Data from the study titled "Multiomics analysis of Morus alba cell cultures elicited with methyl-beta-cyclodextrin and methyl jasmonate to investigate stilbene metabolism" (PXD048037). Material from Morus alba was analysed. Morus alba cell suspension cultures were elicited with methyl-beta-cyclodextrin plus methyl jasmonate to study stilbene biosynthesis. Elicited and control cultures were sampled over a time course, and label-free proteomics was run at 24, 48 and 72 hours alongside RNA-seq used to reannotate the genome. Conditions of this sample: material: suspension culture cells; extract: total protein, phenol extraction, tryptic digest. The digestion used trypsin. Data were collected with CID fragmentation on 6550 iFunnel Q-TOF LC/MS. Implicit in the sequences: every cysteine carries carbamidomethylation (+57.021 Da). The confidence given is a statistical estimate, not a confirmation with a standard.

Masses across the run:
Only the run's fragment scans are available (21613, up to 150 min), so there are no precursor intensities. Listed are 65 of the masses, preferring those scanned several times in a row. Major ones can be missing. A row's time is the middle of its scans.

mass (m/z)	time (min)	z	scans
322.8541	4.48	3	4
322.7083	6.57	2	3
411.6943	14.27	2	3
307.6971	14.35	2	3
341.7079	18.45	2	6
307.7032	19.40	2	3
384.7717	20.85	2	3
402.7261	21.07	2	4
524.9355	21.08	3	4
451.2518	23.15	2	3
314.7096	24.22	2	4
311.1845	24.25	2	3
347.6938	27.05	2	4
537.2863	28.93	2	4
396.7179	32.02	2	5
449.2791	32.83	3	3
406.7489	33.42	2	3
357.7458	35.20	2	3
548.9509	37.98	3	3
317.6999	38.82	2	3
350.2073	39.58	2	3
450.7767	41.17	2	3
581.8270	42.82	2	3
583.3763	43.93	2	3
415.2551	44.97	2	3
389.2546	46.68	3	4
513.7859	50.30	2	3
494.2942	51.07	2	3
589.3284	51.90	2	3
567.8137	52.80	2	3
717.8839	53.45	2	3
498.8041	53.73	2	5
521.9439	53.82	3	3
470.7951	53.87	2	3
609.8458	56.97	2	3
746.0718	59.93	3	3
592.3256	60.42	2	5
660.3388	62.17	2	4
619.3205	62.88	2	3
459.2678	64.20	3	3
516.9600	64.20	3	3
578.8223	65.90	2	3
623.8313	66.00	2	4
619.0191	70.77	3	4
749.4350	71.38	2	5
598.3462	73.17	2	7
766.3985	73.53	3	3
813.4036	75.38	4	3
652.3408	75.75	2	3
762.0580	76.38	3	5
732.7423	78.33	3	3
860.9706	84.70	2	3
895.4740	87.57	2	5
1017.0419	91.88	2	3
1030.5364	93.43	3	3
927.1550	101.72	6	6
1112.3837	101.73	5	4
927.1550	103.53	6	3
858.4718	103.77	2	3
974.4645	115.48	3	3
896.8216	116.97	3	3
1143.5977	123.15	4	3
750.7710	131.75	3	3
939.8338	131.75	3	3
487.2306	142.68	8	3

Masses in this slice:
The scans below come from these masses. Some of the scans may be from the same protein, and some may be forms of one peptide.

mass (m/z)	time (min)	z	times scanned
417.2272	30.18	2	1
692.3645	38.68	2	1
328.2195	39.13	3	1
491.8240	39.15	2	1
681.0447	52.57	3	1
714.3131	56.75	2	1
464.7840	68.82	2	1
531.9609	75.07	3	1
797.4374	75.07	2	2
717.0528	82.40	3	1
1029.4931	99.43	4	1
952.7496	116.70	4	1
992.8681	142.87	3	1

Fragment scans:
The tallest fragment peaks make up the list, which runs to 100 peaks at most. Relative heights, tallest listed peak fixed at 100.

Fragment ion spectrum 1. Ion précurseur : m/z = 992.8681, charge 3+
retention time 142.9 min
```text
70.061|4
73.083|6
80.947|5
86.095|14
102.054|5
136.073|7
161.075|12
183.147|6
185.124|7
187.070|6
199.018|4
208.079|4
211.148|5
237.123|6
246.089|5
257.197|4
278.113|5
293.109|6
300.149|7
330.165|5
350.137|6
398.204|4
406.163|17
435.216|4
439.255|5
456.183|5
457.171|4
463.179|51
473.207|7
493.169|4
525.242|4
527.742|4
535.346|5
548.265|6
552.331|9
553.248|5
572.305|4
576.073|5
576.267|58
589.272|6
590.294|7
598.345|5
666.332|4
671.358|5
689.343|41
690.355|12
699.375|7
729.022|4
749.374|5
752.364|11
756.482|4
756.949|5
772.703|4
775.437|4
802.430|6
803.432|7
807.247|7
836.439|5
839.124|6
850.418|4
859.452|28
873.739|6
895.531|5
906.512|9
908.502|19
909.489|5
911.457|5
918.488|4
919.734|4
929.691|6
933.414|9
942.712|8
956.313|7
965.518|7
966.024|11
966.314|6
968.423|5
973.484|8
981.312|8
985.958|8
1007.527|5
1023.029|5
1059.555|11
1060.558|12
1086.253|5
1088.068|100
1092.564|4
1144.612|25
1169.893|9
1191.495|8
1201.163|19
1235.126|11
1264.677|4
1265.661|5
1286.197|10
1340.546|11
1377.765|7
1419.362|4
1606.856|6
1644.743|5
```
Fragment assignments:
1007.53: y(8)
1264.68: y(11) +SAV
1377.77: y(12) +I
803.43: y(14)++ +LD
908.50: y(16)++ +PL
965.52: y(17)++ +N
1059.56: y(19)++ +MG
1088.07: y(20)++ +G
1144.61: y(21)++ +L
1201.16: y(22)++ +L
1286.20: y(24)++ +GI
406.16: b(3) +[Acetyl]-AYE
463.18: b(4) +G
576.27: b(5) +I
689.34: b(6) +L
802.43: b(7) +L
859.45: b(8) +G
257.20: y(2)-H2O
775.44: y(6)-H2O
548.27: a(5)
187.07: int(EG)
246.09: int(GMG)
293.11: int(YE)
439.26: int(PLLD)
86.10: imm(L/I)
102.05: imm(E)
136.07: imm(Y)
966.02: y(17)++ iso1
Likeliest peptide: [Acetyl]-AYEGILLGMGNPLLDISAVVDEEFLKK
Certainty: high, 90%
Also possible: n/a
Source protein: Adenosine kinase (L484_013051, W9SI26, Morus notabilis)

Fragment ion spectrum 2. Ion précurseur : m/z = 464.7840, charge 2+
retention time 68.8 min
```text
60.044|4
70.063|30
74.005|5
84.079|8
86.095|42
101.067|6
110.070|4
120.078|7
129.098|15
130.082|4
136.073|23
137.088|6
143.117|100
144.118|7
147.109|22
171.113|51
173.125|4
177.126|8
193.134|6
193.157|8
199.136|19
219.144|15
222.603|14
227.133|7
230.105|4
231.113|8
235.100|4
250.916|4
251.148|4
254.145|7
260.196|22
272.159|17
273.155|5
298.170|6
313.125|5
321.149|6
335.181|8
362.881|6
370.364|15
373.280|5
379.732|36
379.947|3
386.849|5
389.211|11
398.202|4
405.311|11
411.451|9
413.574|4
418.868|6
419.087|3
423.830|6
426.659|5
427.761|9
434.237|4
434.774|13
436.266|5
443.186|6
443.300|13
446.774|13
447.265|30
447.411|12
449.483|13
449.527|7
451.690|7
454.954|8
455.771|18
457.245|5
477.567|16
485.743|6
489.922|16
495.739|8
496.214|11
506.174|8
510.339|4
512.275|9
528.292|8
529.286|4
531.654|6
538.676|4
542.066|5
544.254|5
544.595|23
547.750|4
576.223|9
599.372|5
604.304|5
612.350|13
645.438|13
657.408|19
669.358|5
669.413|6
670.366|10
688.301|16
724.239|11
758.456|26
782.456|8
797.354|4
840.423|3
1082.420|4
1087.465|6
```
Fragment assignments:
260.20: y(2) +LK
373.28: y(3) +L
510.34: y(4) +H
657.41: y(5) +F
758.46: y(6) +T
379.73: y(6)++
171.11: b(2) +GL
272.16: b(3) +T
782.46: b(7)
427.76: y(7)-NH3++
143.12: a(2)
86.10: imm(L/I)
110.07: imm(H)
120.08: imm(F)
144.12: a(2) iso1
Likeliest peptide: GLTFHLLK
Certainty: very high, 99%
Also possible: n/a
Source protein: Chalcone synthase 4 (CHS4, A0A1B2LQS3, Morus notabilis)

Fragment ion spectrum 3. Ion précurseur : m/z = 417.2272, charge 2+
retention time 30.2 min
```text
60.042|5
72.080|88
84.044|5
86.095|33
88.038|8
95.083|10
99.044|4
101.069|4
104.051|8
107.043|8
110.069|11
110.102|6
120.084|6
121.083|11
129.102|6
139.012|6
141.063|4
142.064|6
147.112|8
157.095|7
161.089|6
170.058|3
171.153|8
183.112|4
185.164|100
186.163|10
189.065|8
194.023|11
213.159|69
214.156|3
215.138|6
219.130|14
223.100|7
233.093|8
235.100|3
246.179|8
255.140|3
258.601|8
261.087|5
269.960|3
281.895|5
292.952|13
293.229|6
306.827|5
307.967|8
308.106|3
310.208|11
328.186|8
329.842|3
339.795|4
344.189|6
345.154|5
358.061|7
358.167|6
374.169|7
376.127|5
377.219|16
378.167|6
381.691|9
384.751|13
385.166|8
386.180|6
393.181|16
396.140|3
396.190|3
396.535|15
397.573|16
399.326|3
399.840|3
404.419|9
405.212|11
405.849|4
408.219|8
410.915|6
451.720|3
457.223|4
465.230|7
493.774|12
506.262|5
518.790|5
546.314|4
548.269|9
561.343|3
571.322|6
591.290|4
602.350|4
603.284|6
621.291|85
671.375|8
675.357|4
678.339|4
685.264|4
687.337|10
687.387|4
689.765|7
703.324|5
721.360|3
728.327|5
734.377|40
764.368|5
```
Fragment assignments:
147.11: y(1) +K
246.18: y(2) +V
377.22: y(3) +M
506.26: y(4) +E
621.29: y(5) +D
734.38: y(6) +L
213.16: b(2) +VL
328.19: b(3) +D
457.22: b(4) +E
687.34: b(6) +MV
129.10: y(1)-H2O
603.28: y(5)-H2O
185.16: a(2)
408.22: precursor-H2O++
233.09: int(EM-CO)
261.09: int(EM)
72.08: imm(V)
84.04: imm(E-H2O)
86.10: imm(L/I)
88.04: imm(D)
104.05: imm(M)
Likeliest peptide: VLDEMVK
Certainty: very high, 98%
Also possible: n/a
Source protein: TOM1-like protein 2 (L484_019679, W9QN04, Morus notabilis)

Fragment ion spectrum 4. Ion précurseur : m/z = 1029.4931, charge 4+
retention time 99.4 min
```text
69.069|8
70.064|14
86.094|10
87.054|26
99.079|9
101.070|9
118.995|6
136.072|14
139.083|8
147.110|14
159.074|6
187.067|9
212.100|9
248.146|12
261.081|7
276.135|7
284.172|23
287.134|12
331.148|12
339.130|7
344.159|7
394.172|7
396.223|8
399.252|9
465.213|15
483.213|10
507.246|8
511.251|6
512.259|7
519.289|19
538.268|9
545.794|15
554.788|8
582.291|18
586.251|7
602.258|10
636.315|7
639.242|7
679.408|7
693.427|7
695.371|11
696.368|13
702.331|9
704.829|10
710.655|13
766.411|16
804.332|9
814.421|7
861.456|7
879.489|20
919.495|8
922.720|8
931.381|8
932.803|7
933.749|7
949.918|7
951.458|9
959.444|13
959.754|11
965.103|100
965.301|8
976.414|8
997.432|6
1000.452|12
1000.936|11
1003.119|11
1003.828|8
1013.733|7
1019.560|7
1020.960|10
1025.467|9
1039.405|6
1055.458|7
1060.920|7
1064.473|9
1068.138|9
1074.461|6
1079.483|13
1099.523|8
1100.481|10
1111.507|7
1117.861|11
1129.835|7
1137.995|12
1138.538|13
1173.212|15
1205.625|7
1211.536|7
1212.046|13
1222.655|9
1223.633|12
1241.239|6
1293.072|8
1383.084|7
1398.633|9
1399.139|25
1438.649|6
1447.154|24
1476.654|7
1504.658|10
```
Fragment assignments:
147.11: y(1) +K
284.17: y(2) +H
814.42: y(7)
951.46: y(8) +H
704.83: y(11)++ +FYF
949.92: y(15)++
1000.45: y(16)++ +T
1064.47: y(17)++ +Q
1138.00: y(18)++ +F
1211.54: y(19)++ +F
1293.07: y(20)++ +Y
1398.63: y(22)++ +PN
1447.15: y(23)++ +P
965.10: y(23)+++
1003.12: y(24)+++ +N
1079.48: y(27)+++ +GTA
483.21: b(6)
582.29: b(7) +V
695.37: b(8) +L
766.41: b(9) +A
879.49: b(10) +I
1222.66: b(14)
1055.46: y(17)-H2O++
1438.65: y(23)-NH3++
394.17: b(5)-H2O
465.21: b(6)-H2O
1019.56: b(12)-H2O
1205.63: b(14)-NH3
159.07: a(2)
276.14: int(FQ)
287.13: int(TAN)
344.16: int(GTAN)
70.06: imm(P)
86.09: imm(L/I)
87.05: imm(N)
101.07: imm(Q)
1212.05: y(19)++ iso1
1399.14: y(22)++ iso1
Likeliest peptide: ADGPAAVLAIGTANPPNYFFQTDYPDFYFHITNSDHK
Certainty: very high, 99%
Also possible: n/a
Source protein: Chalcone synthase 4 (CHS4, A0A1B2LQS3, Morus notabilis)

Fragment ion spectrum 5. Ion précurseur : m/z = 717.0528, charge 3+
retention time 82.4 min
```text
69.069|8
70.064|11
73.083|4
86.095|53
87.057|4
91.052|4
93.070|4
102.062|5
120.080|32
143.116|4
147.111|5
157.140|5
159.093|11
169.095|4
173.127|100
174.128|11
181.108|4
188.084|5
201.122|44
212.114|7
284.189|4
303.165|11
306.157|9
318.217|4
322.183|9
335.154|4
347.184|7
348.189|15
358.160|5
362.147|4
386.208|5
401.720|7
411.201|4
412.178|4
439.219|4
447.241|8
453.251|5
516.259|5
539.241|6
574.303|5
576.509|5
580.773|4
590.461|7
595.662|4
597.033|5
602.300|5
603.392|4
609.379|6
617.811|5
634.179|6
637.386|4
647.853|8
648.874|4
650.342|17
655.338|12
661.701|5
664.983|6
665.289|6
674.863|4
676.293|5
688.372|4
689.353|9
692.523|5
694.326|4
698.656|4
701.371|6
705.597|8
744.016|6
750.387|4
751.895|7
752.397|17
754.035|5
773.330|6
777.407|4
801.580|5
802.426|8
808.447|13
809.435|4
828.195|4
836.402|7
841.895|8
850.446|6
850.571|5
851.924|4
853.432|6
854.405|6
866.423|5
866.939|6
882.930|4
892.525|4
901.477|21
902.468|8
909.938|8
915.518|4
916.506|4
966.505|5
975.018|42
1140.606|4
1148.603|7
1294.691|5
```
Fragment assignments:
147.11: y(1) +K
347.18: y(3) +EA
689.35: y(6) +DQV
802.43: y(7) +L
401.72: y(7)++
915.52: y(8) +I
1140.61: y(11) +GPA
1294.69: y(13) +PG
647.85: y(13)++
751.90: y(15)++ +AH
808.45: y(16)++ +I
901.48: y(17)++ +W
975.02: y(18)++ +F
650.34: y(18)+++
201.12: b(2) +SI
348.19: b(3) +F
617.81: b(12)++
966.51: b(18)++
516.26: b(4)-H2O
173.13: a(2)
169.10: int(PA)
322.18: int(IAH)
70.06: imm(P)
86.10: imm(L/I)
120.08: imm(F)
159.09: imm(W)
Likeliest peptide: SIFWIAHPGGPAILDQVEAK
Certainty: very high, 99%
Also possible: n/a
Source protein: Chalcone synthase 4 (CHS4, A0A1B2LQS3, Morus notabilis)

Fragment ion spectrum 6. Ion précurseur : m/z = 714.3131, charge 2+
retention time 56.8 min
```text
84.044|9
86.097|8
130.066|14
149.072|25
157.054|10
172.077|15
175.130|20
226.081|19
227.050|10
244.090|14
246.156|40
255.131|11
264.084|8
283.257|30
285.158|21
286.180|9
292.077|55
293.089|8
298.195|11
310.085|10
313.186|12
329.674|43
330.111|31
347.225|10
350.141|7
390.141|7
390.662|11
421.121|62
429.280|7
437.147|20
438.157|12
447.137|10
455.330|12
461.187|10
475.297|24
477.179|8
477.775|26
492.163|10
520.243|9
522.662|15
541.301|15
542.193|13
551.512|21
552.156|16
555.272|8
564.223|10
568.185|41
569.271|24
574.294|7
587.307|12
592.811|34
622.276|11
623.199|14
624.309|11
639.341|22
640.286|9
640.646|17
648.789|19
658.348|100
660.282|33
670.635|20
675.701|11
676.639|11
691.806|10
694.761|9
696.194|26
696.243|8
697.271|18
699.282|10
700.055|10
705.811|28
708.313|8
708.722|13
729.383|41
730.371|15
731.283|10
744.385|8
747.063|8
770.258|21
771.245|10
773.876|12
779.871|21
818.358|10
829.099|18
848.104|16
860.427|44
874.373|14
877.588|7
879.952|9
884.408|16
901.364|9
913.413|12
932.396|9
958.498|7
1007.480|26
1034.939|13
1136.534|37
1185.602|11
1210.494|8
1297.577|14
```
Fragment assignments:
246.16: y(2) +AR
658.35: y(6)
329.67: y(6)++
729.38: y(7) +A
860.43: y(8) +M
1007.48: y(9) +F
1136.53: y(10) +E
648.79: y(11)++ +C
292.08: b(2) +MC
421.12: b(3) +E
568.19: b(4) +F
770.26: b(6) +MA
640.29: y(11)-NH3++
264.08: a(2)
437.15: int(CEF)
84.04: imm(E-H2O)
86.10: imm(L/I)
Likeliest peptide: MCEFMAPSLDAR
Certainty: very high, 99%
Also possible: n/a
Source protein: Chalcone synthase 4 (CHS4, A0A1B2LQS3, Morus notabilis)

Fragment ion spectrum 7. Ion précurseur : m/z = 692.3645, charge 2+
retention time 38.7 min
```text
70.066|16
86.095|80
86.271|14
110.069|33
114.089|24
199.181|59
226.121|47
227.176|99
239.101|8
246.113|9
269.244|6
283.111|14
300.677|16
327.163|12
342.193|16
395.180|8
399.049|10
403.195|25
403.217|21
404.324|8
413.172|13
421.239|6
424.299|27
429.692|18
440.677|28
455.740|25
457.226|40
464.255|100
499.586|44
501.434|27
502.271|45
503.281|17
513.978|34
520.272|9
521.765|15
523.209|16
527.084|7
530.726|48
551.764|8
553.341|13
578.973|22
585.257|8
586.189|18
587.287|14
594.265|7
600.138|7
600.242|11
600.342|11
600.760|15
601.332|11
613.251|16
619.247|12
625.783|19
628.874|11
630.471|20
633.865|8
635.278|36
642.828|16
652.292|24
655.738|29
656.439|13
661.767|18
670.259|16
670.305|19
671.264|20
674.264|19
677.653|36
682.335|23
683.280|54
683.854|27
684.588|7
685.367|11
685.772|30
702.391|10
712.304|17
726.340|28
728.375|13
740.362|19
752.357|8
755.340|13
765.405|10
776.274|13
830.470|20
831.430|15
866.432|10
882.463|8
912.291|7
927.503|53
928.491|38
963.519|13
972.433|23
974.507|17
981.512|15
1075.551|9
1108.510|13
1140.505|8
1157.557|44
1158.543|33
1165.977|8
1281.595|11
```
Fragment assignments:
502.27: y(4)
601.33: y(5) +V
702.39: y(6) +T
927.50: y(8) +PQ
464.26: y(8)++
521.77: y(9)++ +D
1157.56: y(10) +D
227.18: b(2) +LI
457.23: b(4) +DD
682.34: b(6) +PQ
882.46: b(8) +TV
981.51: b(9) +V
685.37: y(6)-NH3
455.74: y(8)-NH3++
963.52: b(9)-H2O
199.18: a(2)
683.85: precursor-NH3++
327.16: int(PQT)
70.07: imm(P)
86.10: imm(L/I)
Likeliest peptide: LIDDPQTVVNNR
Certainty: very high, 99%
Also possible: n/a
Source protein: TOM1-like protein 2 (L484_019679, W9QN04, Morus notabilis)

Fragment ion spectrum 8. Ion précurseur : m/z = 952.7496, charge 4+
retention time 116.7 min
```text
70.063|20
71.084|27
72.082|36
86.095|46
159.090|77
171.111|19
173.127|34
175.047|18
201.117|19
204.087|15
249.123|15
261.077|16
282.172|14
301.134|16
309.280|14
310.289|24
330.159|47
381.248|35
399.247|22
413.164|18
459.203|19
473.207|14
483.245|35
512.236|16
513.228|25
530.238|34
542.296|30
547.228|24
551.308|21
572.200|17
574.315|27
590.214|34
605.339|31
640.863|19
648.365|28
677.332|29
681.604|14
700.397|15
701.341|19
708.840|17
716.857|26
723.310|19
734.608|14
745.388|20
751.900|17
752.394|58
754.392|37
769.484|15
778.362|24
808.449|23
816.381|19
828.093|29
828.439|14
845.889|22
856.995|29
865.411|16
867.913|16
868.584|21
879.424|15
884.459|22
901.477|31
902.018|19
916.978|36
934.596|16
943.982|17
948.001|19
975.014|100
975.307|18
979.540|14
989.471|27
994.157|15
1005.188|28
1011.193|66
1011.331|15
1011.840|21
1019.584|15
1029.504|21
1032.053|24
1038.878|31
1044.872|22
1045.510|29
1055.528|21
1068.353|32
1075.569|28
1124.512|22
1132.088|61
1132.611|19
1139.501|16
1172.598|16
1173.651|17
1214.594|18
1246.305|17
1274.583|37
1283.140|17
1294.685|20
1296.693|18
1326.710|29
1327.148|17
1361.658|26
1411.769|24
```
Relative to scan 5, this peptide measures about 1658.83 Da heavier. Shared peaks include that scan's y(13), y(15)++, y(16)++, y(17)++ and y(18)++.
Fragment assignments:
574.32: y(5)
542.30: y(10)++
1294.69: y(13) +PGG
751.90: y(15)++ +AH
808.45: y(16)++ +I
901.48: y(17)++ +W
975.01: y(18)++ +F
1132.09: y(21)++ +NSI
884.46: y(24)+++ +SDW
1011.19: y(28)+++
330.16: y(3)-NH3
865.41: b(16)-NH3++
173.13: a(2)
381.25: int(PLGI)
70.06: imm(P)
72.08: imm(V)
86.10: imm(L/I)
159.09: imm(W)
Likeliest peptide: SLTEAFKPLGISDWNSIFWIAHPGGPAILDQVEAK
Certainty: high, 90%
Also possible: n/a
Source protein: a variant or close relative of Chalcone synthase 4 (CHS4, A0A1B2LQS3, Morus notabilis)

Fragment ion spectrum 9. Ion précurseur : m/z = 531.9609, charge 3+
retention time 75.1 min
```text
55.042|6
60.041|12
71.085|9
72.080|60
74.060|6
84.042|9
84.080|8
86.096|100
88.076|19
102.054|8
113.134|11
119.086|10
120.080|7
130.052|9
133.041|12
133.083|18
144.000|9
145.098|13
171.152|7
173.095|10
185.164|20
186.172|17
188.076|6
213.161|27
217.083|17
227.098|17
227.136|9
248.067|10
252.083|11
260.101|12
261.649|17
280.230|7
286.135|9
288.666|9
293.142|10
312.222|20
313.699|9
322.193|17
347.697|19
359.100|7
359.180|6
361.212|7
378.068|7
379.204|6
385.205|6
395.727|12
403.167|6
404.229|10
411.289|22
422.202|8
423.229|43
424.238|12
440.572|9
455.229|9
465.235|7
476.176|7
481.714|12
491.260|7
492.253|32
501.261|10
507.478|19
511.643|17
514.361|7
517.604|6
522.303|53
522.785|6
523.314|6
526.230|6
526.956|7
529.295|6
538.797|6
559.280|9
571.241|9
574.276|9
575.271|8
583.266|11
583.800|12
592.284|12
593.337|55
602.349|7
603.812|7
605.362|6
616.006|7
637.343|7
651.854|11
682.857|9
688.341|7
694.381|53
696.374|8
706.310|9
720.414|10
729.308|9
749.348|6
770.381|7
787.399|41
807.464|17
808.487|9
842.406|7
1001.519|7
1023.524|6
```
Fragment assignments:
322.19: y(2) +FR
423.23: y(3) +T
522.30: y(4) +V
261.65: y(4)++
593.34: y(5) +A
694.38: y(6) +T
347.70: y(6)++
807.46: y(7) +I
404.23: y(7)++
1023.52: y(9) +SE
592.28: y(10)++ +C
213.16: b(2) +VL
312.22: b(3) +V
411.29: b(4) +V
787.40: b(7) +CSE
1001.52: b(9) +IT
288.67: y(5)-NH3++
395.73: y(7)-NH3++
682.86: y(12)-NH3++
185.16: a(2)
248.07: int(CS)
260.10: int(VC)
476.18: int(VCSE)
72.08: imm(V)
74.06: imm(T)
86.10: imm(L/I)
102.05: imm(E)
120.08: imm(F)
133.04: imm(C(cam))
Likeliest peptide: VLVVCSEITAVTFR
Certainty: very high, 99%
Also possible: n/a
Source protein: Chalcone synthase 4 (CHS4, A0A1B2LQS3, Morus notabilis)

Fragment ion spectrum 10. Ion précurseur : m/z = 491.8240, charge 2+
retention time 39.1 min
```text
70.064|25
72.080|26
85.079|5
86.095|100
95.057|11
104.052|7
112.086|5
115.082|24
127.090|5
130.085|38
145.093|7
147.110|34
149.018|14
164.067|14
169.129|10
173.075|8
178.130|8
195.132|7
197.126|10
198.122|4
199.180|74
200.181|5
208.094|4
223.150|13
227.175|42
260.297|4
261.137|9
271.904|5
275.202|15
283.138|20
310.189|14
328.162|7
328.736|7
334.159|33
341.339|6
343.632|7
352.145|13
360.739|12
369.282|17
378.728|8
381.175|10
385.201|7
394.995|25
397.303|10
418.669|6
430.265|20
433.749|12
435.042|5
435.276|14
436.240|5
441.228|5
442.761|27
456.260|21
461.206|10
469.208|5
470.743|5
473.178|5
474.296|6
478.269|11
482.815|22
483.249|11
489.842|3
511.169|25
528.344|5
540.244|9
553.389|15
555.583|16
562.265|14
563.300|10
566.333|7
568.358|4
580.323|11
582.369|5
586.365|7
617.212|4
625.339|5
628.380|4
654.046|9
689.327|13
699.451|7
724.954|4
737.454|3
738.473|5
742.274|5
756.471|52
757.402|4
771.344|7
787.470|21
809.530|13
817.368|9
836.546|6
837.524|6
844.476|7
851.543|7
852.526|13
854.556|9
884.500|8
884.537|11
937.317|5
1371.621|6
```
Fragment assignments:
147.11: y(1) +K
430.27: y(4) +PSV
586.37: y(5) +R
699.45: y(6) +L
756.47: y(7) +G
435.28: y(8)++ +L
227.18: b(2) +LL
553.39: b(5) +GLR
737.45: b(7) +PS
836.55: b(8) +V
130.09: y(1)-NH3
568.36: y(5)-H2O
738.47: y(7)-H2O
851.54: y(8)-H2O
852.53: y(8)-NH3
199.18: a(2)
482.82: precursor-H2O++
70.06: imm(P)
72.08: imm(V)
86.10: imm(L/I)
112.09: imm(R-NH3)
Likeliest peptide: LLGLRPSVK
Certainty: very high, 99%
Also possible: n/a
Source protein: Chalcone synthase 4 (CHS4, A0A1B2LQS3, Morus notabilis)

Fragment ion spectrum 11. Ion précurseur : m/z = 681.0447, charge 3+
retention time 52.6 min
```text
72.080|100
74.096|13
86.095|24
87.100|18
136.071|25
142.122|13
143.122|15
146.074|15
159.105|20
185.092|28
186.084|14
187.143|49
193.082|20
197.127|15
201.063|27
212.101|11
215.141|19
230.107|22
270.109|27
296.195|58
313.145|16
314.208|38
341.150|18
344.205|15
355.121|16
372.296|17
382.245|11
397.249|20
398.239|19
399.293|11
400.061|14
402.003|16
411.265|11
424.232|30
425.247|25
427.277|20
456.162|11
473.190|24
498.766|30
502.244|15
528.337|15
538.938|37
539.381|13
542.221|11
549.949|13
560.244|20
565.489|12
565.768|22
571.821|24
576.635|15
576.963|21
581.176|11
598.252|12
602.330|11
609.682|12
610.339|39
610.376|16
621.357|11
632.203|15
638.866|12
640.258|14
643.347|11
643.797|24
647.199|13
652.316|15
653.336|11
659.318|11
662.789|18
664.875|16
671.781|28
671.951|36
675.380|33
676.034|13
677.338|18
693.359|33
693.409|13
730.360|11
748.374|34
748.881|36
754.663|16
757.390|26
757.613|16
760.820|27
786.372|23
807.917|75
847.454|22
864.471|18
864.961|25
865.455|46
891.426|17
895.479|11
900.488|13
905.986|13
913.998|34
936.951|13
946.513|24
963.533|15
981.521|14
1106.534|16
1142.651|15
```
Fragment assignments:
677.34: y(6)
748.37: y(7) +A
847.45: y(8) +V
424.23: y(8)++
946.51: y(9) +V
1142.65: y(11) +PV
571.82: y(11)++
693.36: y(14)++ +GAD
757.39: y(15)++ +Q
807.92: y(16)++ +T
864.47: y(17)++ +I
914.00: y(18)++ +V
643.35: y(19)+++ +T
215.14: b(2) +IT
314.21: b(3) +V
528.34: b(5) +IT
730.36: y(7)-H2O
748.88: y(15)-NH3++
197.13: b(2)-H2O
296.20: b(3)-H2O
187.14: a(2)
675.38: precursor-NH3+++
72.08: imm(V)
86.10: imm(L/I)
Likeliest peptide: ITVITQGADPVVVAEDGKTK
Certainty: very high, 99%
Also possible: n/a
Source protein: Adenosine kinase (L484_013051, W9SI26, Morus notabilis)

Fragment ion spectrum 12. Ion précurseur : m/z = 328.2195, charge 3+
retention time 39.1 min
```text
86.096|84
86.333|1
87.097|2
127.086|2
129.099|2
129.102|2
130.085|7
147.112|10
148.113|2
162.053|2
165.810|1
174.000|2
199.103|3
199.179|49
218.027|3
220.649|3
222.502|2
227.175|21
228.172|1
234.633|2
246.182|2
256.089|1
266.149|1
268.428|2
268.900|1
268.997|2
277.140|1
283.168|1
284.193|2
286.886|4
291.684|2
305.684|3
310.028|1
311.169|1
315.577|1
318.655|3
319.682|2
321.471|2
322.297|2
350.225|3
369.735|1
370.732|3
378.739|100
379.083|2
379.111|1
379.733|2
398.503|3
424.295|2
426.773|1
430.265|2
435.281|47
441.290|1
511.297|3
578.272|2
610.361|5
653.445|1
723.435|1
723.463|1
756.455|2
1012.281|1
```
Same neutral mass as scan 10, at another charge and at about the same time. Recurring here: scan 10's b(2), y(1), y(4) and y(8)++.
Fragment assignments:
147.11: y(1) +K
246.18: y(2) +V
430.27: y(4) +PS
350.23: y(6)++ +LR
378.74: y(7)++ +G
435.28: y(8)++ +L
227.18: b(2) +LL
284.19: b(3) +G
129.10: y(1)-H2O
130.09: y(1)-NH3
369.74: y(7)-H2O++
426.77: y(8)-NH3++
199.18: a(2)
86.10: imm(L/I)
Likeliest peptide: LLGLRPSVK
Certainty: very high, 98%
Also possible: n/a
Source protein: Chalcone synthase 4 (CHS4, A0A1B2LQS3, Morus notabilis)

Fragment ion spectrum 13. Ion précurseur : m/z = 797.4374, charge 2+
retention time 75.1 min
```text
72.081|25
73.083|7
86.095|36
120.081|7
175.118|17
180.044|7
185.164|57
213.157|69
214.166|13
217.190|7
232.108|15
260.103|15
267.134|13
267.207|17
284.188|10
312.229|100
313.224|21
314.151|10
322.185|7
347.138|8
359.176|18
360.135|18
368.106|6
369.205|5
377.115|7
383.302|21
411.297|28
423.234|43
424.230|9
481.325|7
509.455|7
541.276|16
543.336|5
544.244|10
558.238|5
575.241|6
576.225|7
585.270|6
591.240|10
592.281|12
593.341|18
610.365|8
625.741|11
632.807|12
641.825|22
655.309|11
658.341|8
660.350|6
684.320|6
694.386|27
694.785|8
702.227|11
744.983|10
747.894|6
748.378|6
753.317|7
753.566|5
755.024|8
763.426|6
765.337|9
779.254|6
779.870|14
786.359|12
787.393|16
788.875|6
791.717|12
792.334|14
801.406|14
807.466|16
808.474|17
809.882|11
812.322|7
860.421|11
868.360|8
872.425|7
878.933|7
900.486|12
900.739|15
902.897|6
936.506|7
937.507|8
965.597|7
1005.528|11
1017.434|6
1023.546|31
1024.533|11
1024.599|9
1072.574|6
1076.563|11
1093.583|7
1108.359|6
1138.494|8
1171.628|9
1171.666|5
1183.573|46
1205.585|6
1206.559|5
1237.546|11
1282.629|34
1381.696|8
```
The same neutral mass as scan 9, in a different charge state and at about the same time. Recurring here: that scan's b(7), y(2), y(3), y(5), y(6), y(7), y(9) and y(10)++.
Fragment assignments:
175.12: y(1) +R
322.19: y(2) +F
423.23: y(3) +T
593.34: y(5) +AV
694.39: y(6) +T
807.47: y(7) +I
936.51: y(8) +E
1023.55: y(9) +S
1183.57: y(10) +C
592.28: y(10)++
1282.63: y(11) +V
641.83: y(11)++
1381.70: y(12) +V
747.89: y(13)++ +L
213.16: b(2) +VL
312.23: b(3) +V
411.30: b(4) +V
787.39: b(7) +CSE
900.49: b(8) +I
1072.57: b(10) +TA
1171.63: b(11) +V
1005.53: y(9)-H2O
632.81: y(11)-H2O++
185.16: a(2)
383.30: a(4)
232.11: int(VC-CO)
260.10: int(VC)
347.14: int(VCS)
72.08: imm(V)
86.10: imm(L/I)
120.08: imm(F)
Likeliest peptide: VLVVCSEITAVTFR
Certainty: very high, 99%
Also possible: n/a
Source protein: Chalcone synthase 4 (CHS4, A0A1B2LQS3, Morus notabilis)

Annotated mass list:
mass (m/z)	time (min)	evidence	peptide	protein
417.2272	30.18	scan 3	VLDEMVK	TOM1-like protein 2 (W9QN04)
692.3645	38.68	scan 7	LIDDPQTVVNNR	TOM1-like protein 2 (W9QN04)
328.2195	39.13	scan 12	LLGLRPSVK	CHS4
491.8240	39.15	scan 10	LLGLRPSVK	CHS4
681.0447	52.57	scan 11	ITVITQGADPVVVAEDGKTK	Adenosine kinase (W9SI26)
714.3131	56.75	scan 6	MCEFMAPSLDAR	CHS4
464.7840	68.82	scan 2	GLTFHLLK	CHS4
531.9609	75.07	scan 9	VLVVCSEITAVTFR	CHS4
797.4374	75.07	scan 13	VLVVCSEITAVTFR	CHS4
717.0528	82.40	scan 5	SIFWIAHPGGPAILDQVEAK	CHS4
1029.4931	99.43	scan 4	ADGPAAVLAIGTANPPNYFFQTDYPDFYFHITNSDHK	CHS4
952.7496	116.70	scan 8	SLTEAFKPLGISDWNSIFWIAHPGGPAILDQVEAK	a variant or close relative of CHS4
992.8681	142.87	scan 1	[Acetyl]-AYEGILLGMGNPLLDISAVVDEEFLKK	Adenosine kinase (W9SI26)

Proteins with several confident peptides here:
- Scans 1 and 11: 2 peptides of Adenosine kinase (L484_013051, W9SI26, Morus notabilis). These scans cover residues 2-28 and 257-276 of its 341 residues.
- Scans 2, 4, 5, 6, 8, 9, 10, 12 and 13: 7 peptides of Chalcone synthase 4 (CHS4, A0A1B2LQS3, Morus notabilis) or of its close relatives.
- Scans 3 and 7: 2 peptides of TOM1-like protein 2 (L484_019679, W9QN04, Morus notabilis). These scans cover residues 127-145 of its 400 residues.